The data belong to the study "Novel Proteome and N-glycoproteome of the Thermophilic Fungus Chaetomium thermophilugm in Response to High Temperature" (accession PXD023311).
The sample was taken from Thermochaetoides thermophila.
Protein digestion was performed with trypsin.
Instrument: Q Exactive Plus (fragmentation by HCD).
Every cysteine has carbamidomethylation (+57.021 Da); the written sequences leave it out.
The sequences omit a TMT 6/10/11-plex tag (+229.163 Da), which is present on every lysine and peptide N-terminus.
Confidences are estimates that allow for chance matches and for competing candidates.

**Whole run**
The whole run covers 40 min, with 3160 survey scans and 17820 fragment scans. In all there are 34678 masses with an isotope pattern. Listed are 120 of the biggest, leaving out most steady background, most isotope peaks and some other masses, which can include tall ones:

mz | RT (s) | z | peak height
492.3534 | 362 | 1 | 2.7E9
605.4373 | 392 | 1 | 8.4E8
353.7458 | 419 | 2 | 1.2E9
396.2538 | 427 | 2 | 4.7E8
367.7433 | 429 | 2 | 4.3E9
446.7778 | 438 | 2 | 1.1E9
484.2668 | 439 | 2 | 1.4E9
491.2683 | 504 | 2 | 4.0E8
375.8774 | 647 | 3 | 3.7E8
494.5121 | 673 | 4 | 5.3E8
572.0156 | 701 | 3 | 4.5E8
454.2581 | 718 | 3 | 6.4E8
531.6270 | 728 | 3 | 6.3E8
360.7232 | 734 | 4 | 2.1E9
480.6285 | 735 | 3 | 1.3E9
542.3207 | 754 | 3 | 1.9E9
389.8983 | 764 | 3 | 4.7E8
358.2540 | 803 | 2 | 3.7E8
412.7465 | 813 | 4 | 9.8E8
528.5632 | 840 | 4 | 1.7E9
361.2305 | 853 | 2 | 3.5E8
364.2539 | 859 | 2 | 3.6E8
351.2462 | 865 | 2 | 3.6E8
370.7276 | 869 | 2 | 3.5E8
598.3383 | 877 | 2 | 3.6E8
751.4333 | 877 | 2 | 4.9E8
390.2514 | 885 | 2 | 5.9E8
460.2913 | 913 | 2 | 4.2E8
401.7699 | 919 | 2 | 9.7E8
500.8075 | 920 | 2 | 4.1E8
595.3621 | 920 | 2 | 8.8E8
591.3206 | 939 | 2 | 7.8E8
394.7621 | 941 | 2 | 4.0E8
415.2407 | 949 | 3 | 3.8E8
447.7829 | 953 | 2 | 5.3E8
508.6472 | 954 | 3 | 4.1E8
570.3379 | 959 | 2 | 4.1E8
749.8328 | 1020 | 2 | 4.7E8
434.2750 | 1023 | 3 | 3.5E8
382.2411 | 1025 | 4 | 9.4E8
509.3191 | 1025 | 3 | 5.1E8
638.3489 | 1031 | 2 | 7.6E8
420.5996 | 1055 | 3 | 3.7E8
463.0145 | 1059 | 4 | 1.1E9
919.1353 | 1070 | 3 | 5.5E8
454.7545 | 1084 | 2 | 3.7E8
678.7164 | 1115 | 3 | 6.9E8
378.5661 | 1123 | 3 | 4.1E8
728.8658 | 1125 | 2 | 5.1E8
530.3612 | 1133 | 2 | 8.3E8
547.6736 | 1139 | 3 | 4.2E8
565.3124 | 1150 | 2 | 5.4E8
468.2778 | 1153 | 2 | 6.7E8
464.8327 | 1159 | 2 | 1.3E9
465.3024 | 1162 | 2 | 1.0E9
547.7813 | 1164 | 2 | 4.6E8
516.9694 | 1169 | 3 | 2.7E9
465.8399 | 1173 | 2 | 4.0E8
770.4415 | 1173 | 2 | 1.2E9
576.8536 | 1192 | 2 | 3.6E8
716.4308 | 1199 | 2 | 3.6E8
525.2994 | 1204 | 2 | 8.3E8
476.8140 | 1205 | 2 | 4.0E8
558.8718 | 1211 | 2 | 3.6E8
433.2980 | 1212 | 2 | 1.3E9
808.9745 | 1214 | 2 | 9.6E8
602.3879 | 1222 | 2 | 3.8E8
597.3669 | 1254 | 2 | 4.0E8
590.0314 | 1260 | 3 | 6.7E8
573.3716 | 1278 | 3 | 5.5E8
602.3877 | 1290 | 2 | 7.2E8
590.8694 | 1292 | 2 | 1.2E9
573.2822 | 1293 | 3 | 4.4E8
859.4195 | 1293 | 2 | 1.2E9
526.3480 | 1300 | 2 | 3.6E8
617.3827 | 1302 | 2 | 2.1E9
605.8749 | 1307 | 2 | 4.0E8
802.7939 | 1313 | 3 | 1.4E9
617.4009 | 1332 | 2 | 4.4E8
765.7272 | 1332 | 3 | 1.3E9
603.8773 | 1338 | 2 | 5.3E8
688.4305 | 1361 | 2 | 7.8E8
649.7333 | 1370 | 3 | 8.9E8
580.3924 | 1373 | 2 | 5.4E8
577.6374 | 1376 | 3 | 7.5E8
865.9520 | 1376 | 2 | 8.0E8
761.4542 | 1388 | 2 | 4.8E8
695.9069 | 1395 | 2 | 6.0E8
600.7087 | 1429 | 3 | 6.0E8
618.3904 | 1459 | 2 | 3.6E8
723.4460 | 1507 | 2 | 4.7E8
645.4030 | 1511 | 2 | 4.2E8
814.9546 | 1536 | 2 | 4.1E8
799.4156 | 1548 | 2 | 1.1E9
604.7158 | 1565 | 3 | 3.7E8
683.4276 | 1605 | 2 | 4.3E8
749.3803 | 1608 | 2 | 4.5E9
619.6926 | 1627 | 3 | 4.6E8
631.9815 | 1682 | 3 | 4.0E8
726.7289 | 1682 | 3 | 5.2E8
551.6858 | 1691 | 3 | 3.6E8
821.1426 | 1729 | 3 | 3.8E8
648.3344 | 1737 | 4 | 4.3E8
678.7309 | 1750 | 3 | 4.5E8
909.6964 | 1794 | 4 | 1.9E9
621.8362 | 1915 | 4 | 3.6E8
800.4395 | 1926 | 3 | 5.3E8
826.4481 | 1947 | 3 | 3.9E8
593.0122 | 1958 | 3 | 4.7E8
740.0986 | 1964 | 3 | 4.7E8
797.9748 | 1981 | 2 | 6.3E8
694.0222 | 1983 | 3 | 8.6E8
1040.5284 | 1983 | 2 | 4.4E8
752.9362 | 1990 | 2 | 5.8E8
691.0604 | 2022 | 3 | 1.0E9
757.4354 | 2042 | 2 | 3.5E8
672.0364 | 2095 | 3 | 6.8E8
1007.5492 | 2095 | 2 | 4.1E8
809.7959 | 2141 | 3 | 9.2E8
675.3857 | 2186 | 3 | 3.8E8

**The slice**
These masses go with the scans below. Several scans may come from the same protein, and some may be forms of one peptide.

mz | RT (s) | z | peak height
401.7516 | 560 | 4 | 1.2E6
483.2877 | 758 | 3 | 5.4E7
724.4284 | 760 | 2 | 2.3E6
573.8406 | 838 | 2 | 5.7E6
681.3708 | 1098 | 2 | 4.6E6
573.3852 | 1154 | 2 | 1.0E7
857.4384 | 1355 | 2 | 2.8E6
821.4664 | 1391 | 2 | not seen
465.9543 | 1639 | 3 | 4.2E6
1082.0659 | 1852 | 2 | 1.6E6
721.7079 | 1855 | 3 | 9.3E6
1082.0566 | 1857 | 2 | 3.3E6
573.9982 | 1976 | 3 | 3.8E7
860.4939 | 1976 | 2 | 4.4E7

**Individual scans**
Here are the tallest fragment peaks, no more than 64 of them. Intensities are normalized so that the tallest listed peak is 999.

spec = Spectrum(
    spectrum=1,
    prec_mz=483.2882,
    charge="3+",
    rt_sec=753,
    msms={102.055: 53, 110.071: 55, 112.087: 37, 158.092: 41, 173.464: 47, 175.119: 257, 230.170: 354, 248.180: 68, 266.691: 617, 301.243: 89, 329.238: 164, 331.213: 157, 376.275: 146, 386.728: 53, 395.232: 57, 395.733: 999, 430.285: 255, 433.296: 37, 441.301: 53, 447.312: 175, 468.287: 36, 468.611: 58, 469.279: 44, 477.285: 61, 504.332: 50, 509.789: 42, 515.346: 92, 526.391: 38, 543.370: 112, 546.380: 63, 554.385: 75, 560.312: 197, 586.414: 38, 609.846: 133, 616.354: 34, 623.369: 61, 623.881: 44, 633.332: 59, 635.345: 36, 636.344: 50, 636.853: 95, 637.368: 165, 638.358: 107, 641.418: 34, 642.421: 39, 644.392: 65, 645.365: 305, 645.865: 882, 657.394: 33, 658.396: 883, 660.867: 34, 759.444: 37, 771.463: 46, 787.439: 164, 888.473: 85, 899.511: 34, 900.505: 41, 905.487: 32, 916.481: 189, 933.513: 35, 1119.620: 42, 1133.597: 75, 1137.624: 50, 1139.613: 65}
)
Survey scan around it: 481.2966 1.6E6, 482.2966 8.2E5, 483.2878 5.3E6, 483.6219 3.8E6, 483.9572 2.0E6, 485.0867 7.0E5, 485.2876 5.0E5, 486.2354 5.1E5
Leading candidate: VTIDEEKR
Match confidence: confident
Source protein: alpha-glucosidase (CTHT_0064960, G0SG42, Chaetomium thermophilum)
Assignments: 175.119 y1 +R | 266.691 y2(2+) +K | 331.213 y3(2+) +E | 395.733 y4(2+) +E | 905.487 y5 +D | 509.789 y6(2+) +I | 1119.620 y7 +T | 560.312 y7(2+) | 329.238 b1 +V | 430.285 b2 +T | 543.370 b3 +I | 658.396 b4 +D | 787.439 b5 +E | 916.481 b6 +E | 637.368 b7(2+) +K | 158.092 y1-NH3 | 515.346 y2-NH3 | 644.392 y3-NH3 | 386.728 y4-H2O(2+) | 301.243 a1 | 759.444 a5 | 477.285 precursor-H2O(3+) | 616.354 int EEK | 102.055 Imm-E | 112.087 Imm-R-NH3 | 230.170 intact tag

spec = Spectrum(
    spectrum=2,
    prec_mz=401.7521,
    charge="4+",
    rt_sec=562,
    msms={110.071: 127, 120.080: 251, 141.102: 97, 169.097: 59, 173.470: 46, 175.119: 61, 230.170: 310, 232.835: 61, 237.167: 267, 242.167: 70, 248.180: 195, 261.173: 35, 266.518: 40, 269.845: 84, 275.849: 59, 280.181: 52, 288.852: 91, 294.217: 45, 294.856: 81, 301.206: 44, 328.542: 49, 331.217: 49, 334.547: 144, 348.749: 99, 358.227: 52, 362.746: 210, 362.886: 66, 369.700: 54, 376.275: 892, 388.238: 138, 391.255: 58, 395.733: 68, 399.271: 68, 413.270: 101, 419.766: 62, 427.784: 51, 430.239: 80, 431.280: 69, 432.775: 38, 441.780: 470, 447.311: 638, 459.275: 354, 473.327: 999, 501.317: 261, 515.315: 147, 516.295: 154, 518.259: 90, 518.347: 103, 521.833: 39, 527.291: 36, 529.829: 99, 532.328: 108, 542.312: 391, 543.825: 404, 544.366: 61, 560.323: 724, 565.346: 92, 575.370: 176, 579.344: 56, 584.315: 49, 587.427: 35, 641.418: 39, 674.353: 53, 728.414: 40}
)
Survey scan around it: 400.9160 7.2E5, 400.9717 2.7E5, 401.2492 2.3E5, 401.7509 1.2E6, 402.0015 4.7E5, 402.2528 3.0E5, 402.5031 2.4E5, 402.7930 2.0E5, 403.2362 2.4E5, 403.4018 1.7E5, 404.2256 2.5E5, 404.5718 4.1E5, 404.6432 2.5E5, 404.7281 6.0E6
Leading candidate: KHTGFGAAK
Match confidence: confident
Source protein: tRNA pseudouridine synthase 1 (CTHT_0021520, G0S3J9, Chaetomium thermophilum)
Assignments: 376.275 y1 +K | 447.311 y2 +A | 518.347 y3 +A | 575.370 y4 +G | 587.427 b1 +K | 294.217 b1(2+) | 362.746 b2(2+) +H | 242.167 b2(3+) | 413.270 b3(2+) +T | 275.849 b3(3+) | 441.780 b4(2+) +G | 294.856 b4(3+) | 515.315 b5(2+) +F | 543.825 b6(2+) +G | 362.886 b6(3+) | 579.344 b7(2+) +A | 501.317 y3-NH3 | 432.775 b4-H2O(2+) | 110.071 Imm-H | 120.080 Imm-F | 230.170 intact tag

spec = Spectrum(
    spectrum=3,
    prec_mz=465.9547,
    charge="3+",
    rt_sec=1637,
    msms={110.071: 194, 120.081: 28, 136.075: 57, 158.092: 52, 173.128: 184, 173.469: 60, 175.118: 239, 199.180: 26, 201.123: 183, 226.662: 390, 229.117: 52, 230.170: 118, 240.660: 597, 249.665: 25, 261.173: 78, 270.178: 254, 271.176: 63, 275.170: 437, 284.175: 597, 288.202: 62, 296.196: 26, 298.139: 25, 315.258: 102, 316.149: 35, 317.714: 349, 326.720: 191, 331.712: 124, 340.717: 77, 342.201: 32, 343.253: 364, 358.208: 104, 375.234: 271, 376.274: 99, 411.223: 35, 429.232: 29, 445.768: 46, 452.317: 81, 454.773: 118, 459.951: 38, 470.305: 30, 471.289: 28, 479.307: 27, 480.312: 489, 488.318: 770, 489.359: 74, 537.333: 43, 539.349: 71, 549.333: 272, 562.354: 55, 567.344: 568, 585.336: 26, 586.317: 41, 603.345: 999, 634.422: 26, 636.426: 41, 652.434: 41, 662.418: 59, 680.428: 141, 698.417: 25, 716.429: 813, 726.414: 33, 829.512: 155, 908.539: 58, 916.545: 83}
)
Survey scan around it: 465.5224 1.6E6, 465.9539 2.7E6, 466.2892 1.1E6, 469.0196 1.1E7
Leading candidate: LHSLLDISLR
Match confidence: confident
Source protein: Genetic interactor of prohibitins 3, mitochondrial (CTHT_0008650, G0S041, Chaetomium thermophilum)
Assignments: 175.118 y1 +R | 288.202 y2 +L | 375.234 y3 +S | 488.318 y4 +I | 603.345 y5 +D | 716.429 y6 +L | 829.512 y7 +L | 916.545 y8 +S | 343.253 b1 +L | 480.312 b2 +H | 240.660 b2(2+) | 567.344 b3 +S | 284.175 b3(2+) | 680.428 b4 +L | 340.717 b4(2+) | 908.539 b6 +LD | 454.773 b6(2+) | 158.092 y1-NH3 | 271.176 y2-NH3 | 358.208 y3-NH3 | 470.305 y4-H2O | 471.289 y4-NH3 | 585.336 y5-H2O | 586.317 y5-NH3 | 698.417 y6-H2O | 549.333 b3-H2O | 275.170 b3-H2O(2+) | 662.418 b4-H2O | 331.712 b4-H2O(2+) | 445.768 b6-H2O(2+) | 315.258 a1 | 452.317 a2 | 539.349 a3 | 652.434 a4 | 459.951 precursor-H2O(3+) | 173.128 int SL-CO | 201.123 int SL | 229.117 int LD | 298.139 int DIS-H2O | 316.149 int DIS | 342.201 int LLD | 429.232 int SLLD | 110.071 Imm-H | 230.170 intact tag

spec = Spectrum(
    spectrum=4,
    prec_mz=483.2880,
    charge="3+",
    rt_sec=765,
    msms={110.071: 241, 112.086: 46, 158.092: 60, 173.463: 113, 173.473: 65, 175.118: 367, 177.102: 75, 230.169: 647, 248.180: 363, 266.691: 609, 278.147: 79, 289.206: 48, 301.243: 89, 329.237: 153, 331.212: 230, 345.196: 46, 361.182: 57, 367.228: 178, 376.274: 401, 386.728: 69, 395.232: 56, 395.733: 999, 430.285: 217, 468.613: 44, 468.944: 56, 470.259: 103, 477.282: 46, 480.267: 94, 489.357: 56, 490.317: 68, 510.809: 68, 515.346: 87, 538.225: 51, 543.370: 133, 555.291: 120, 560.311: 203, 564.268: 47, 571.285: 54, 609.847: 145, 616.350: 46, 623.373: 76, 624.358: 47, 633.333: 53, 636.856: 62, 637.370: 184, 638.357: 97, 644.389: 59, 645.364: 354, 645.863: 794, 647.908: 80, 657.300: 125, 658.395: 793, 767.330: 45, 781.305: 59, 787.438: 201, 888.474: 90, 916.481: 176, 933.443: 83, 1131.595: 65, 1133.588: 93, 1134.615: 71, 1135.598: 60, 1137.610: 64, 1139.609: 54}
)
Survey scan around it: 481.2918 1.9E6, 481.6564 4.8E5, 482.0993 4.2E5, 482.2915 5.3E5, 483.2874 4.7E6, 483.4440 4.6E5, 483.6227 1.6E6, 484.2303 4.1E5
Same precursor as scan 1 and at about the same time. The peaks in common include scan 1's b5, b6, b7(2+), y1, y2(2+), y3(2+), y4(2+) and y7(2+).
Leading candidate: VTIDEEKR
Match confidence: confident
Source protein: alpha-glucosidase (CTHT_0064960, G0SG42, Chaetomium thermophilum)
Assignments: 175.118 y1 +R | 266.691 y2(2+) +K | 331.212 y3(2+) +E | 395.733 y4(2+) +E | 560.311 y7(2+) +TID | 329.237 b1 +V | 430.285 b2 +T | 543.370 b3 +I | 658.395 b4 +D | 787.438 b5 +E | 916.481 b6 +E | 637.370 b7(2+) +K | 158.092 y1-NH3 | 515.346 y2-NH3 | 644.389 y3-NH3 | 386.728 y4-H2O(2+) | 301.243 a1 | 477.282 precursor-H2O(3+) | 616.350 int EEK | 112.086 Imm-R-NH3 | 230.169 intact tag

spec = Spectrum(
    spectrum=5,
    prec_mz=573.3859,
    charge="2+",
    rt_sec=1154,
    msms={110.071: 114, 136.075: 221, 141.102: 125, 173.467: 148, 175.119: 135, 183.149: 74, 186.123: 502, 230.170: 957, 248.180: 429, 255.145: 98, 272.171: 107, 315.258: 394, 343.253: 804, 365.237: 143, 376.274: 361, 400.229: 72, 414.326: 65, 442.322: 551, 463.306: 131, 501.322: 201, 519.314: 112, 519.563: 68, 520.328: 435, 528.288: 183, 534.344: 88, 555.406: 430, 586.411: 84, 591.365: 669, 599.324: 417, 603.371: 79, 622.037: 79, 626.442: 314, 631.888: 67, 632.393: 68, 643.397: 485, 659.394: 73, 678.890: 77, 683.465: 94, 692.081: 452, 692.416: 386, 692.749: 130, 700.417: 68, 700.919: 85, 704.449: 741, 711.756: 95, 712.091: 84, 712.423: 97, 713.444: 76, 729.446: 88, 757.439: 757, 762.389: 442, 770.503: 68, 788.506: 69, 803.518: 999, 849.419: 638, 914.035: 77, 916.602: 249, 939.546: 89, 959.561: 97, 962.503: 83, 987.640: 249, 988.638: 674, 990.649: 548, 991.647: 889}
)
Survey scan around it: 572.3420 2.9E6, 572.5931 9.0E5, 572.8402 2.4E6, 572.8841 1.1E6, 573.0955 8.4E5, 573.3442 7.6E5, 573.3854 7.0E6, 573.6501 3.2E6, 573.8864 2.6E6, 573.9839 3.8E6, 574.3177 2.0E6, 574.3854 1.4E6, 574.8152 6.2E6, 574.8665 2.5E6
Leading candidate: IVLAGSK
Match confidence: confident
Source protein: Pre-rRNA-processing protein PNO1 (PNO1, G0S3T2, Chaetomium thermophilum)
Assignments: 376.274 y1 +K | 463.306 y2 +S | 520.328 y3 +G | 591.365 y4 +A | 704.449 y5 +L | 803.518 y6 +V | 343.253 b1 +I | 442.322 b2 +V | 555.406 b3 +L | 626.442 b4 +A | 683.465 b5 +G | 315.258 a1 | 414.326 a2 | 230.170 intact tag

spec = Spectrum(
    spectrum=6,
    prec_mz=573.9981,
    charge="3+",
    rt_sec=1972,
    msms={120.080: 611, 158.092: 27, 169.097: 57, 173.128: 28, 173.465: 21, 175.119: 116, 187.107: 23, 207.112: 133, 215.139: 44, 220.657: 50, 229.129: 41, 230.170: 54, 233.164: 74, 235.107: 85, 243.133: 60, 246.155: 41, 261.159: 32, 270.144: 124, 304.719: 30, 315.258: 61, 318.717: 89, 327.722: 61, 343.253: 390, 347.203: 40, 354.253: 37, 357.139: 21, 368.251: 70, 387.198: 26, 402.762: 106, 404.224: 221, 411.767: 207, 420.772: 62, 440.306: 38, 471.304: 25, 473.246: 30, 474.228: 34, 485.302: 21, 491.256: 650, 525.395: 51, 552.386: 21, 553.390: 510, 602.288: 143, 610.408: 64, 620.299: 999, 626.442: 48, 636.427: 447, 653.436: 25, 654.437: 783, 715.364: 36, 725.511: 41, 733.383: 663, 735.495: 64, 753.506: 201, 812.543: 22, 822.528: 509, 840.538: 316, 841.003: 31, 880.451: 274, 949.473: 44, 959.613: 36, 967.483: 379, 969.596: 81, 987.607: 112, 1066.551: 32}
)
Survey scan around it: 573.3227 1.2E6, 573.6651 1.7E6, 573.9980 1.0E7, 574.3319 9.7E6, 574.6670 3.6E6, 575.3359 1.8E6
Leading candidate: LPLTVSFLESGTAR
Match confidence: confident
Source protein: alpha-glucosidase (CTHT_0064960, G0SG42, Chaetomium thermophilum)
Assignments: 175.119 y1 +R | 246.155 y2 +A | 347.203 y3 +T | 404.224 y4 +G | 491.256 y5 +S | 620.299 y6 +E | 733.383 y7 +L | 880.451 y8 +F | 967.483 y9 +S | 1066.551 y10 +V | 343.253 b1 +L | 440.306 b2 +P | 553.390 b3 +L | 654.437 b4 +T | 753.506 b5 +V | 840.538 b6 +S | 987.607 b7 +F | 158.092 y1-NH3 | 229.129 y2-NH3 | 387.198 y4-NH3 | 473.246 y5-H2O | 474.228 y5-NH3 | 602.288 y6-H2O | 949.473 y9-H2O | 636.427 b4-H2O | 735.495 b5-H2O | 822.528 b6-H2O | 969.596 b7-H2O | 315.258 a1 | 525.395 a3 | 626.442 a4 | 725.511 a5 | 812.543 a6 | 959.613 a7 | 169.097 int VS-H2O | 187.107 int VS | 207.112 int SF-CO | 215.139 int LT | 233.164 int FL-CO | 235.107 int SF | 243.133 int LE | 261.159 int FL | 120.080 Imm-F | 230.170 intact tag

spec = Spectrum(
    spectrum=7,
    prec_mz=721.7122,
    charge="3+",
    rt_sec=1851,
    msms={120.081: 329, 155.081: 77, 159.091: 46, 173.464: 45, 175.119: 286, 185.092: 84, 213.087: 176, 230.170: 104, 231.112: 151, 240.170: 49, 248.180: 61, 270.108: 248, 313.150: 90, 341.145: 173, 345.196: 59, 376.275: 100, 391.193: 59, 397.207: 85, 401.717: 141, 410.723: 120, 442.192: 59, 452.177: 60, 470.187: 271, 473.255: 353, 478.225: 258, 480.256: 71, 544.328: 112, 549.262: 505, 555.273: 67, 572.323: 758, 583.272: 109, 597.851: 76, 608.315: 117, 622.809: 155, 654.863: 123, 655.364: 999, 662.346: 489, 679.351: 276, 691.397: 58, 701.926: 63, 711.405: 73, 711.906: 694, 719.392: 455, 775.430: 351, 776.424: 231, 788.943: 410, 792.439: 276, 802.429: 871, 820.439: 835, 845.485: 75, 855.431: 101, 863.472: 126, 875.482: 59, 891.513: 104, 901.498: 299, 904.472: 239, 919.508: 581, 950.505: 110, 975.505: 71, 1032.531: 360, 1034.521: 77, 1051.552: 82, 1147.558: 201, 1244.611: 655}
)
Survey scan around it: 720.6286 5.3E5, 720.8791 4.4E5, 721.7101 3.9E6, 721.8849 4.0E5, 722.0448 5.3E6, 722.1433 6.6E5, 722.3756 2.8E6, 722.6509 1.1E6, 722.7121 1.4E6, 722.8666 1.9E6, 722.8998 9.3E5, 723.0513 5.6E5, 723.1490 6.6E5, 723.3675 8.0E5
Leading candidate: DQVFTVPDGAELLASTDR
Match confidence: probable
Source protein: Glutamine amidotransferase domain-containing protein (CTHT_0035590, G0S6Z5, Chaetomium thermophilum)
Assignments: 175.119 y1 +R | 391.193 y3 +TD | 478.225 y4 +S | 549.262 y5 +A | 662.346 y6 +L | 775.430 y7 +L | 904.472 y8 +E | 975.505 y9 +A | 1032.531 y10 +G | 1147.558 y11 +D | 1244.611 y12 +P | 622.809 y12(2+) | 345.196 b1 +D | 473.255 b2 +Q | 572.323 b3 +V | 719.392 b4 +F | 820.439 b5 +T | 919.508 b6 +V | 802.429 b5-H2O | 901.498 b6-H2O | 544.328 a3 | 691.397 a4 | 792.439 a5 | 891.513 a6 | 185.092 int PD-CO | 213.087 int PD | 270.108 int PDG | 341.145 int PDGA | 470.187 int PDGAE | 583.272 int PDGAEL | 120.081 Imm-F | 230.170 intact tag

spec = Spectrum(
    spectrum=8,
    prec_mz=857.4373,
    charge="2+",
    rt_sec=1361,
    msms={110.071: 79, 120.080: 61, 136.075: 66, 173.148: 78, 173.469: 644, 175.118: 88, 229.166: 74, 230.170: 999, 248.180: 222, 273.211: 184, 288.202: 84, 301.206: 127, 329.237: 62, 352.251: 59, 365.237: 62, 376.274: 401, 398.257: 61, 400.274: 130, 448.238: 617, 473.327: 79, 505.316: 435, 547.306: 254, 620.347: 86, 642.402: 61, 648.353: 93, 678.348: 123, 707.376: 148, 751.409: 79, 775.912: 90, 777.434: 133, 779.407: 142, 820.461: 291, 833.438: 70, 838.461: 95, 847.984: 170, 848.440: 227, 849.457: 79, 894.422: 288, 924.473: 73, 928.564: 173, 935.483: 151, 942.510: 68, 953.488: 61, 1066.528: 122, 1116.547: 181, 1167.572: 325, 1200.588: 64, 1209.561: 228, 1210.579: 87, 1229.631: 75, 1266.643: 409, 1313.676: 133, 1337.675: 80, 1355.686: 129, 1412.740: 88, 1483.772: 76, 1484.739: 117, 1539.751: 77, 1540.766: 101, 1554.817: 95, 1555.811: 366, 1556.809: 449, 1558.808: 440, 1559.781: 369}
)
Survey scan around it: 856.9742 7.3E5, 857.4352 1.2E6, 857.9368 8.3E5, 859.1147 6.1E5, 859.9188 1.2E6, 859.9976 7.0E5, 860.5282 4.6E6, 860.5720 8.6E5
Leading candidate: W(diox)VTMDLSDEK
Match confidence: probable
Source protein: Glycylpeptide N-tetradecanoyltransferase (CTHT_0018070, G0S2Q3, Chaetomium thermophilum)
Assignments: 376.274 y1 +K | 505.316 y2 +E | 620.347 y3 +D | 707.376 y4 +S | 820.461 y5 +L | 935.483 y6 +D | 1066.528 y7 +M | 1167.572 y8 +T | 1266.643 y9 +V | 448.238 b1 +W(diox) | 547.306 b2 +V | 648.353 b3 +T | 894.422 b5 +MD | 1209.561 b8 +LSD | 848.440 precursor-H2O(2+) | 230.170 intact tag

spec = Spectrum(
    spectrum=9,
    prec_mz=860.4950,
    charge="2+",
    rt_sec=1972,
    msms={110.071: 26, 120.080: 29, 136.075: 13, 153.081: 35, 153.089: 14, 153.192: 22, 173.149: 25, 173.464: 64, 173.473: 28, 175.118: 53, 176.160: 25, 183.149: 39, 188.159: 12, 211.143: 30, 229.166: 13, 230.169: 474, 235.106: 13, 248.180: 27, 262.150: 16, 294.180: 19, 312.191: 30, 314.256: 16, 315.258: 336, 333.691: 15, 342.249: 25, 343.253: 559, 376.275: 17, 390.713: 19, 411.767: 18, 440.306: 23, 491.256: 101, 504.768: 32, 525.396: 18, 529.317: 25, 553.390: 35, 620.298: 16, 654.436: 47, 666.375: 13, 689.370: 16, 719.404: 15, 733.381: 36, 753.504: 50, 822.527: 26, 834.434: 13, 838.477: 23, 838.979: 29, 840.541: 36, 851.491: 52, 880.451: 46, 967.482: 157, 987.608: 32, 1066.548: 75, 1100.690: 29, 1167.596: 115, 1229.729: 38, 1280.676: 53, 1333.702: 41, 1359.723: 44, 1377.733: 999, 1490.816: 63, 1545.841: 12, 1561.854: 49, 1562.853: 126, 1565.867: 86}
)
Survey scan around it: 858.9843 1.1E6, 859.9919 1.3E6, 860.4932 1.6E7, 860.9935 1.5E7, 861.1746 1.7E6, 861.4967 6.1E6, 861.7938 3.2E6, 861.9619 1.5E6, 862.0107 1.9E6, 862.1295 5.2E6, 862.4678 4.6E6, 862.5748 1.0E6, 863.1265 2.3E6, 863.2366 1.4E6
Same neutral mass as scan 6, in a different charge state and at about the same time. Shared peaks include that scan's b7, y1, y5, y6, y7, y8, y9 and y10.
Leading candidate: LPLTVSFLESGTAR
Match confidence: confident
Source protein: alpha-glucosidase (CTHT_0064960, G0SG42, Chaetomium thermophilum)
Assignments: 175.118 y1 +R | 491.256 y5 | 620.298 y6 +E | 733.381 y7 +L | 880.451 y8 +F | 967.482 y9 +S | 1066.548 y10 +V | 1167.596 y11 +T | 1280.676 y12 +L | 1377.733 y13 +P | 689.370 y13(2+) | 343.253 b1 +L | 440.306 b2 +P | 553.390 b3 +L | 654.436 b4 +T | 753.504 b5 +V | 840.541 b6 +S | 987.608 b7 +F | 1100.690 b8 +L | 1229.729 b9 +E | 1359.723 y13-H2O | 822.527 b6-H2O | 315.258 a1 | 525.396 a3 | 851.491 precursor-H2O(2+) | 183.149 int PL-CO | 211.143 int PL | 235.106 int SF | 294.180 int PLT-H2O | 312.191 int PLT | 120.080 Imm-F | 230.169 intact tag

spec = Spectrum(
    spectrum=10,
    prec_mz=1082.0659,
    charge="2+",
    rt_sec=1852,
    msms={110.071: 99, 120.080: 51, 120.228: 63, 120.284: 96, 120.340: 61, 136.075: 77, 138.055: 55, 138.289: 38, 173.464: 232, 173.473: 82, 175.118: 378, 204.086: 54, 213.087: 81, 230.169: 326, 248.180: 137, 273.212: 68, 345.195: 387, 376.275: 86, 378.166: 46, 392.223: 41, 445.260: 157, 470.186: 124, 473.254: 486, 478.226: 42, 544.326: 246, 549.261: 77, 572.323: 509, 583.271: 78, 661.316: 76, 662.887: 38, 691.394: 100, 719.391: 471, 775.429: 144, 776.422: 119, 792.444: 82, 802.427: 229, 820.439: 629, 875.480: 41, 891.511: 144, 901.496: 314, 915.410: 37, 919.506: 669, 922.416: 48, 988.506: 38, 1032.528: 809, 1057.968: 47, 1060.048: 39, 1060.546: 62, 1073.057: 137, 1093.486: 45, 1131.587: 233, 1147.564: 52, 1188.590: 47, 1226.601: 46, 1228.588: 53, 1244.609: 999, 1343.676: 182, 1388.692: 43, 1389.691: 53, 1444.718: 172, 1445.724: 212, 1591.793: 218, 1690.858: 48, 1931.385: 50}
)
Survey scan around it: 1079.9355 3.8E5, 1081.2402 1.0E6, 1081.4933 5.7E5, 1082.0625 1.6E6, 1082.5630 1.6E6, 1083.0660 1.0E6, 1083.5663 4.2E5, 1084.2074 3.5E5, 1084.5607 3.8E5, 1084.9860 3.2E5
The same neutral mass as scan 7, in a different charge state and at about the same time. The peaks in common include that scan's b6, y1, y4, y5, y7, y10, y11 and y12.
Leading candidate: DQVFTVPDGAELLASTDR
Match confidence: probable
Source protein: Glutamine amidotransferase domain-containing protein (CTHT_0035590, G0S6Z5, Chaetomium thermophilum)
Assignments: 175.118 y1 +R | 478.226 y4 +STD | 549.261 y5 +A | 775.429 y7 +LL | 1032.528 y10 +GAE | 1147.564 y11 +D | 1244.609 y12 +P | 1343.676 y13 +V | 1444.718 y14 +T | 1591.793 y15 +F | 1690.858 y16 +V | 345.195 b1 +D | 473.254 b2 +Q | 572.323 b3 +V | 719.391 b4 +F | 820.439 b5 +T | 919.506 b6 +V | 1131.587 b8 +PD | 1388.692 b11 +GAE | 1226.601 y12-H2O | 802.427 b5-H2O | 901.496 b6-H2O | 445.260 a2 | 544.326 a3 | 691.394 a4 | 792.444 a5 | 891.511 a6 | 1073.057 precursor-H2O(2+) | 213.087 int PD | 470.186 int PDGAE | 583.271 int PDGAEL | 120.080 Imm-F | 230.169 intact tag | 1389.691 b11 13C | 1445.724 y14 13C

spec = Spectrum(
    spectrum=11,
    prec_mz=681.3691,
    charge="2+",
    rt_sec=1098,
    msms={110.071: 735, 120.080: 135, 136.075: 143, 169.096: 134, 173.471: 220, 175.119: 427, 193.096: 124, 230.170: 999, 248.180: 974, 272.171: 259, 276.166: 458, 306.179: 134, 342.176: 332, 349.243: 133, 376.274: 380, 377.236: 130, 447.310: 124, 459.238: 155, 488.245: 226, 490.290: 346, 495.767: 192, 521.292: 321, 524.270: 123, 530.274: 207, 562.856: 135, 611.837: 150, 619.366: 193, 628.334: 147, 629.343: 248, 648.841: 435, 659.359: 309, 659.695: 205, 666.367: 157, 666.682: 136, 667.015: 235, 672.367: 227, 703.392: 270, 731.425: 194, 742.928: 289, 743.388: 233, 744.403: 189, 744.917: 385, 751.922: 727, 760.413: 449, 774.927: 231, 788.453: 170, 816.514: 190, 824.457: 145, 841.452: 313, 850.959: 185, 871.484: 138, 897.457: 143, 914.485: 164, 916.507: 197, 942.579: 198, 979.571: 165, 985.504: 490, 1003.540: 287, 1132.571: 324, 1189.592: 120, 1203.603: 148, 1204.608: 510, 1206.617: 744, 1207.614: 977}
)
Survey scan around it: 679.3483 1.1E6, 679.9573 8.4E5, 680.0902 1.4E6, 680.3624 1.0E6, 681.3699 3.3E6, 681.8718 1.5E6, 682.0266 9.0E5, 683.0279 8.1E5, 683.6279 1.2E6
Leading candidate: FGSPLGQSPSR
Match confidence: confident
Source protein: Zinc finger domain-containing protein (CTHT_0050240, G0SBH0, Chaetomium thermophilum)
Assignments: 175.119 y1 +R | 744.403 y7 | 841.452 y8 +P | 985.504 y10 +GS | 377.236 b1 +F | 521.292 b3 +GS | 731.425 b5 +PL | 788.453 b6 +G | 916.507 b7 +Q | 1003.540 b8 +S | 342.176 y3-NH3 | 349.243 a1 | 672.367 precursor-H2O(2+) | 120.080 Imm-F | 230.170 intact tag

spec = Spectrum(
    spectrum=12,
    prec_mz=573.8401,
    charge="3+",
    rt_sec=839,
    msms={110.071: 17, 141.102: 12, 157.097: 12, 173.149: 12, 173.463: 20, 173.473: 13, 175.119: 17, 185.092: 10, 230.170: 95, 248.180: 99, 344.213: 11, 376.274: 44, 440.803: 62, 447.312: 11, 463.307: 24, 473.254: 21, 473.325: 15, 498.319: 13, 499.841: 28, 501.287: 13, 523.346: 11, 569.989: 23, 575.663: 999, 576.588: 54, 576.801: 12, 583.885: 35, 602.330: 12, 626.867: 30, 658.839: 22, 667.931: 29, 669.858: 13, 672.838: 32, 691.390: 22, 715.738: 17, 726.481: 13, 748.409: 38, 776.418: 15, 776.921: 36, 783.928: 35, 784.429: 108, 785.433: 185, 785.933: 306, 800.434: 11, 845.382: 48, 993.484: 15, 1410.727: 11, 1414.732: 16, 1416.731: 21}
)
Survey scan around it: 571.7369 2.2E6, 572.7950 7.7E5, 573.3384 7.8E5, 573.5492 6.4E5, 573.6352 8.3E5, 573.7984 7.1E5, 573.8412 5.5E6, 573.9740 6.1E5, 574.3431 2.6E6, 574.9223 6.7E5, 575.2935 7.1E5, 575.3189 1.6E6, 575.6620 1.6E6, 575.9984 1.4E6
Leading candidate: unknown

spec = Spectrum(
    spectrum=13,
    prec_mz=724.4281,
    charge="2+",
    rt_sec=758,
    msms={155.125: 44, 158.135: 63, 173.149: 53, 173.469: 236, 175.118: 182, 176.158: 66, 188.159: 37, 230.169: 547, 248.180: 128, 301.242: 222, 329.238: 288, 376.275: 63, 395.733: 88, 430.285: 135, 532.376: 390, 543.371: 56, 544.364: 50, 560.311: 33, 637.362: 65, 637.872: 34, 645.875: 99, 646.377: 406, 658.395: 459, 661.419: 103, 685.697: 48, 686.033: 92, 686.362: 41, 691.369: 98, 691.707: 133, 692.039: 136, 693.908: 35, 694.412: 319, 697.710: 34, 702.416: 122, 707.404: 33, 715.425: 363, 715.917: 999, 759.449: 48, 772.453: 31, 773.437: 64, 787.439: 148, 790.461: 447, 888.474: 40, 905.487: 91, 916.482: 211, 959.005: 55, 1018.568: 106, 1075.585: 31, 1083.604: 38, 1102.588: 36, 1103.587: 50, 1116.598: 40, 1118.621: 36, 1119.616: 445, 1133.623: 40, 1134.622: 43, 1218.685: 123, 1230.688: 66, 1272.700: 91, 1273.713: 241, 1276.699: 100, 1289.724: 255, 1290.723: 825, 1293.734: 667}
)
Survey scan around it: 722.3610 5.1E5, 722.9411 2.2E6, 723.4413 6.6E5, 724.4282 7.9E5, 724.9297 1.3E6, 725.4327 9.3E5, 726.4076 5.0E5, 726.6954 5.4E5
The same neutral mass as scan 4, in a different charge state and at about the same time. The peaks in common include that scan's b2, b3, b4, b5, b6, y1, y4(2+) and y7(2+).
Leading candidate: VTIDEEKR
Match confidence: confident
Source protein: alpha-glucosidase (CTHT_0064960, G0SG42, Chaetomium thermophilum)
Assignments: 175.118 y1 +R | 532.376 y2 +K | 661.419 y3 +E | 790.461 y4 +E | 395.733 y4(2+) | 905.487 y5 +D | 1018.568 y6 +I | 1119.616 y7 +T | 560.311 y7(2+) | 329.238 b1 +V | 430.285 b2 +T | 543.371 b3 +I | 658.395 b4 +D | 787.439 b5 +E | 916.482 b6 +E | 772.453 y4-H2O | 773.437 y4-NH3 | 1102.588 y7-NH3 | 301.242 a1 | 715.425 precursor-H2O(2+) | 715.917 precursor-NH3(2+) | 230.169 intact tag

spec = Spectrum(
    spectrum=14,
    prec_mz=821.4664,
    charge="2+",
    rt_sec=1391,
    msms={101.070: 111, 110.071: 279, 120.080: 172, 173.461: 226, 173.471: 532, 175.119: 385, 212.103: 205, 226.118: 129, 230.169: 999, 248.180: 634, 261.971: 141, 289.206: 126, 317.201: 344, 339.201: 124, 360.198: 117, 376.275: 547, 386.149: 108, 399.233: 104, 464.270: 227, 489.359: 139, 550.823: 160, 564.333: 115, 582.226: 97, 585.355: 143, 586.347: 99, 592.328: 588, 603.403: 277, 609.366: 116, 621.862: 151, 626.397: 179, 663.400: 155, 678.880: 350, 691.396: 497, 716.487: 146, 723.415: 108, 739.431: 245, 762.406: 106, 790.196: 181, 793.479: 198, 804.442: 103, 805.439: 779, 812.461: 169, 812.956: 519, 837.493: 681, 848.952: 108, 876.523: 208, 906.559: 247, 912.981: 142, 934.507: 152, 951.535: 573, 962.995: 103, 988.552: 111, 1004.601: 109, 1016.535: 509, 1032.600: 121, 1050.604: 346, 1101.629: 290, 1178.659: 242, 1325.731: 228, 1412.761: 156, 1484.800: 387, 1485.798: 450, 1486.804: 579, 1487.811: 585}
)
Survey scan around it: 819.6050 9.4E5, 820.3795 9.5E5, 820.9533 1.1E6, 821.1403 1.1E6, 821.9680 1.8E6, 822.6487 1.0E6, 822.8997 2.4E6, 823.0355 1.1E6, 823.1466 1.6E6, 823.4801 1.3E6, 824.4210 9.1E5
Leading candidate: SFQVNPNPIQIR
Match confidence: confident
Source protein: tRNA pseudouridine synthase 1 (CTHT_0021520, G0S3J9, Chaetomium thermophilum)
Assignments: 175.119 y1 +R | 626.397 y5 | 837.493 y7 +PN | 951.535 y8 +N | 1050.604 y9 +V | 1178.659 y10 +Q | 1325.731 y11 +F | 317.201 b1 +S | 464.270 b2 +F | 592.328 b3 +Q | 691.396 b4 +V | 805.439 b5 +N | 1016.535 b7 +PN | 399.233 y3-NH3 | 609.366 y5-NH3 | 723.415 y6-NH3 | 934.507 y8-NH3 | 289.206 a1 | 564.333 a3 | 663.400 a4 | 812.461 precursor-H2O(2+) | 812.956 precursor-NH3(2+) | 212.103 int NP | 339.201 int PIQ | 101.070 Imm-Q | 120.080 Imm-F | 230.169 intact tag

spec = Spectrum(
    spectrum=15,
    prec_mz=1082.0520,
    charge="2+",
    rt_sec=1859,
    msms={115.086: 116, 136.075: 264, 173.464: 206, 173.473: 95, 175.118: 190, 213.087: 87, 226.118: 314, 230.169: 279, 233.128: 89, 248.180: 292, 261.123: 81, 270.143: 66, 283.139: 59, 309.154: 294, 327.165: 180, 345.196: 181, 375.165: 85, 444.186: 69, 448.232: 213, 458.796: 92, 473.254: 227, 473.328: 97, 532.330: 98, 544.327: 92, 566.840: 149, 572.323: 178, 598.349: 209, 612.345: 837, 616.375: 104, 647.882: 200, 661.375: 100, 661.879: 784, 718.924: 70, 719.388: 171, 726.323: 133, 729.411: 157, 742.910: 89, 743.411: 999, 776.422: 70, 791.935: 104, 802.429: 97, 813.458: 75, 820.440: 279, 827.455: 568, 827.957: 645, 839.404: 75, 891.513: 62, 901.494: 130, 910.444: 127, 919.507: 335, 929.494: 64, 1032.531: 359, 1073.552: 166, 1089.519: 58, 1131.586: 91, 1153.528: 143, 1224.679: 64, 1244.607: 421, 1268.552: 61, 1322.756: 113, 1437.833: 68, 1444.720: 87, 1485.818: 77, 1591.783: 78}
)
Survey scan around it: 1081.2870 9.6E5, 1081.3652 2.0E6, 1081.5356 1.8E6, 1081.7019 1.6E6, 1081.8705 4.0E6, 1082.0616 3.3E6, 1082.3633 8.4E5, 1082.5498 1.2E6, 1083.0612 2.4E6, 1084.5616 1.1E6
The same neutral mass as scan 7, in a different charge state and at about the same time. Shared peaks include scan 7's b2, b3, b4, b5, b6, y1, y10 and y12.
Leading candidate: DQVFTVPDGAELLASTDR
Match confidence: probable
Source protein: Glutamine amidotransferase domain-containing protein (CTHT_0035590, G0S6Z5, Chaetomium thermophilum)
Assignments: 175.118 y1 +R | 1032.531 y10 | 1244.607 y12 +PD | 1444.720 y14 +TV | 1591.783 y15 +F | 345.196 b1 +D | 473.254 b2 +Q | 572.323 b3 +V | 719.388 b4 +F | 820.440 b5 +T | 919.507 b6 +V | 1131.586 b8 +PD | 802.429 b5-H2O | 901.494 b6-H2O | 544.327 a3 | 891.513 a6 | 1073.552 precursor-NH3(2+) | 230.169 intact tag

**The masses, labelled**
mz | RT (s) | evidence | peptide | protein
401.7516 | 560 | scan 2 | KHTGFGAAK | tRNA pseudouridine synthase 1 (G0S3J9)
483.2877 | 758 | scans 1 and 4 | VTIDEEKR | alpha-glucosidase (G0SG42)
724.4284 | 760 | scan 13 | VTIDEEKR | alpha-glucosidase (G0SG42)
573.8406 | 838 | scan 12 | not assigned | -
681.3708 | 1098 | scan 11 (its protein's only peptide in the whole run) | FGSPLGQSPSR | Zinc finger domain-containing protein (G0SBH0) (rests on one peptide)
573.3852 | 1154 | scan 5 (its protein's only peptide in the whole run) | IVLAGSK | PNO1 (rests on one peptide)
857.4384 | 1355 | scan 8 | W(diox)VTMDLSDEK | Glycylpeptide N-tetradecanoyltransferase (G0S2Q3)
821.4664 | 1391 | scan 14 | SFQVNPNPIQIR | tRNA pseudouridine synthase 1 (G0S3J9)
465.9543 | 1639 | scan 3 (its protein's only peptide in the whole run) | LHSLLDISLR | Genetic interactor of prohibitins 3, mitochondrial (G0S041) (rests on one peptide)
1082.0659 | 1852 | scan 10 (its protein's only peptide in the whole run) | DQVFTVPDGAELLASTDR | Glutamine amidotransferase domain-containing protein (G0S6Z5) (rests on one peptide)
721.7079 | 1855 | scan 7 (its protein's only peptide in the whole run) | DQVFTVPDGAELLASTDR | Glutamine amidotransferase domain-containing protein (G0S6Z5) (rests on one peptide)
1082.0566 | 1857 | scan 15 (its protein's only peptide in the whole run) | DQVFTVPDGAELLASTDR | Glutamine amidotransferase domain-containing protein (G0S6Z5) (rests on one peptide)
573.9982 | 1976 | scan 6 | LPLTVSFLESGTAR | alpha-glucosidase (G0SG42)
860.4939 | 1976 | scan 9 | LPLTVSFLESGTAR | alpha-glucosidase (G0SG42)

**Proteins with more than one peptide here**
- Scans 1, 4, 6, 9 and 13: 2 peptides of alpha-glucosidase (CTHT_0064960, G0SG42, Chaetomium thermophilum). These scans cover residues 96-117 of its 977 residues.
- Scans 2 and 14: 2 peptides of tRNA pseudouridine synthase 1 (CTHT_0021520, G0S3J9, Chaetomium thermophilum). These scans cover residues 70-78 and 480-491 of its 658 residues.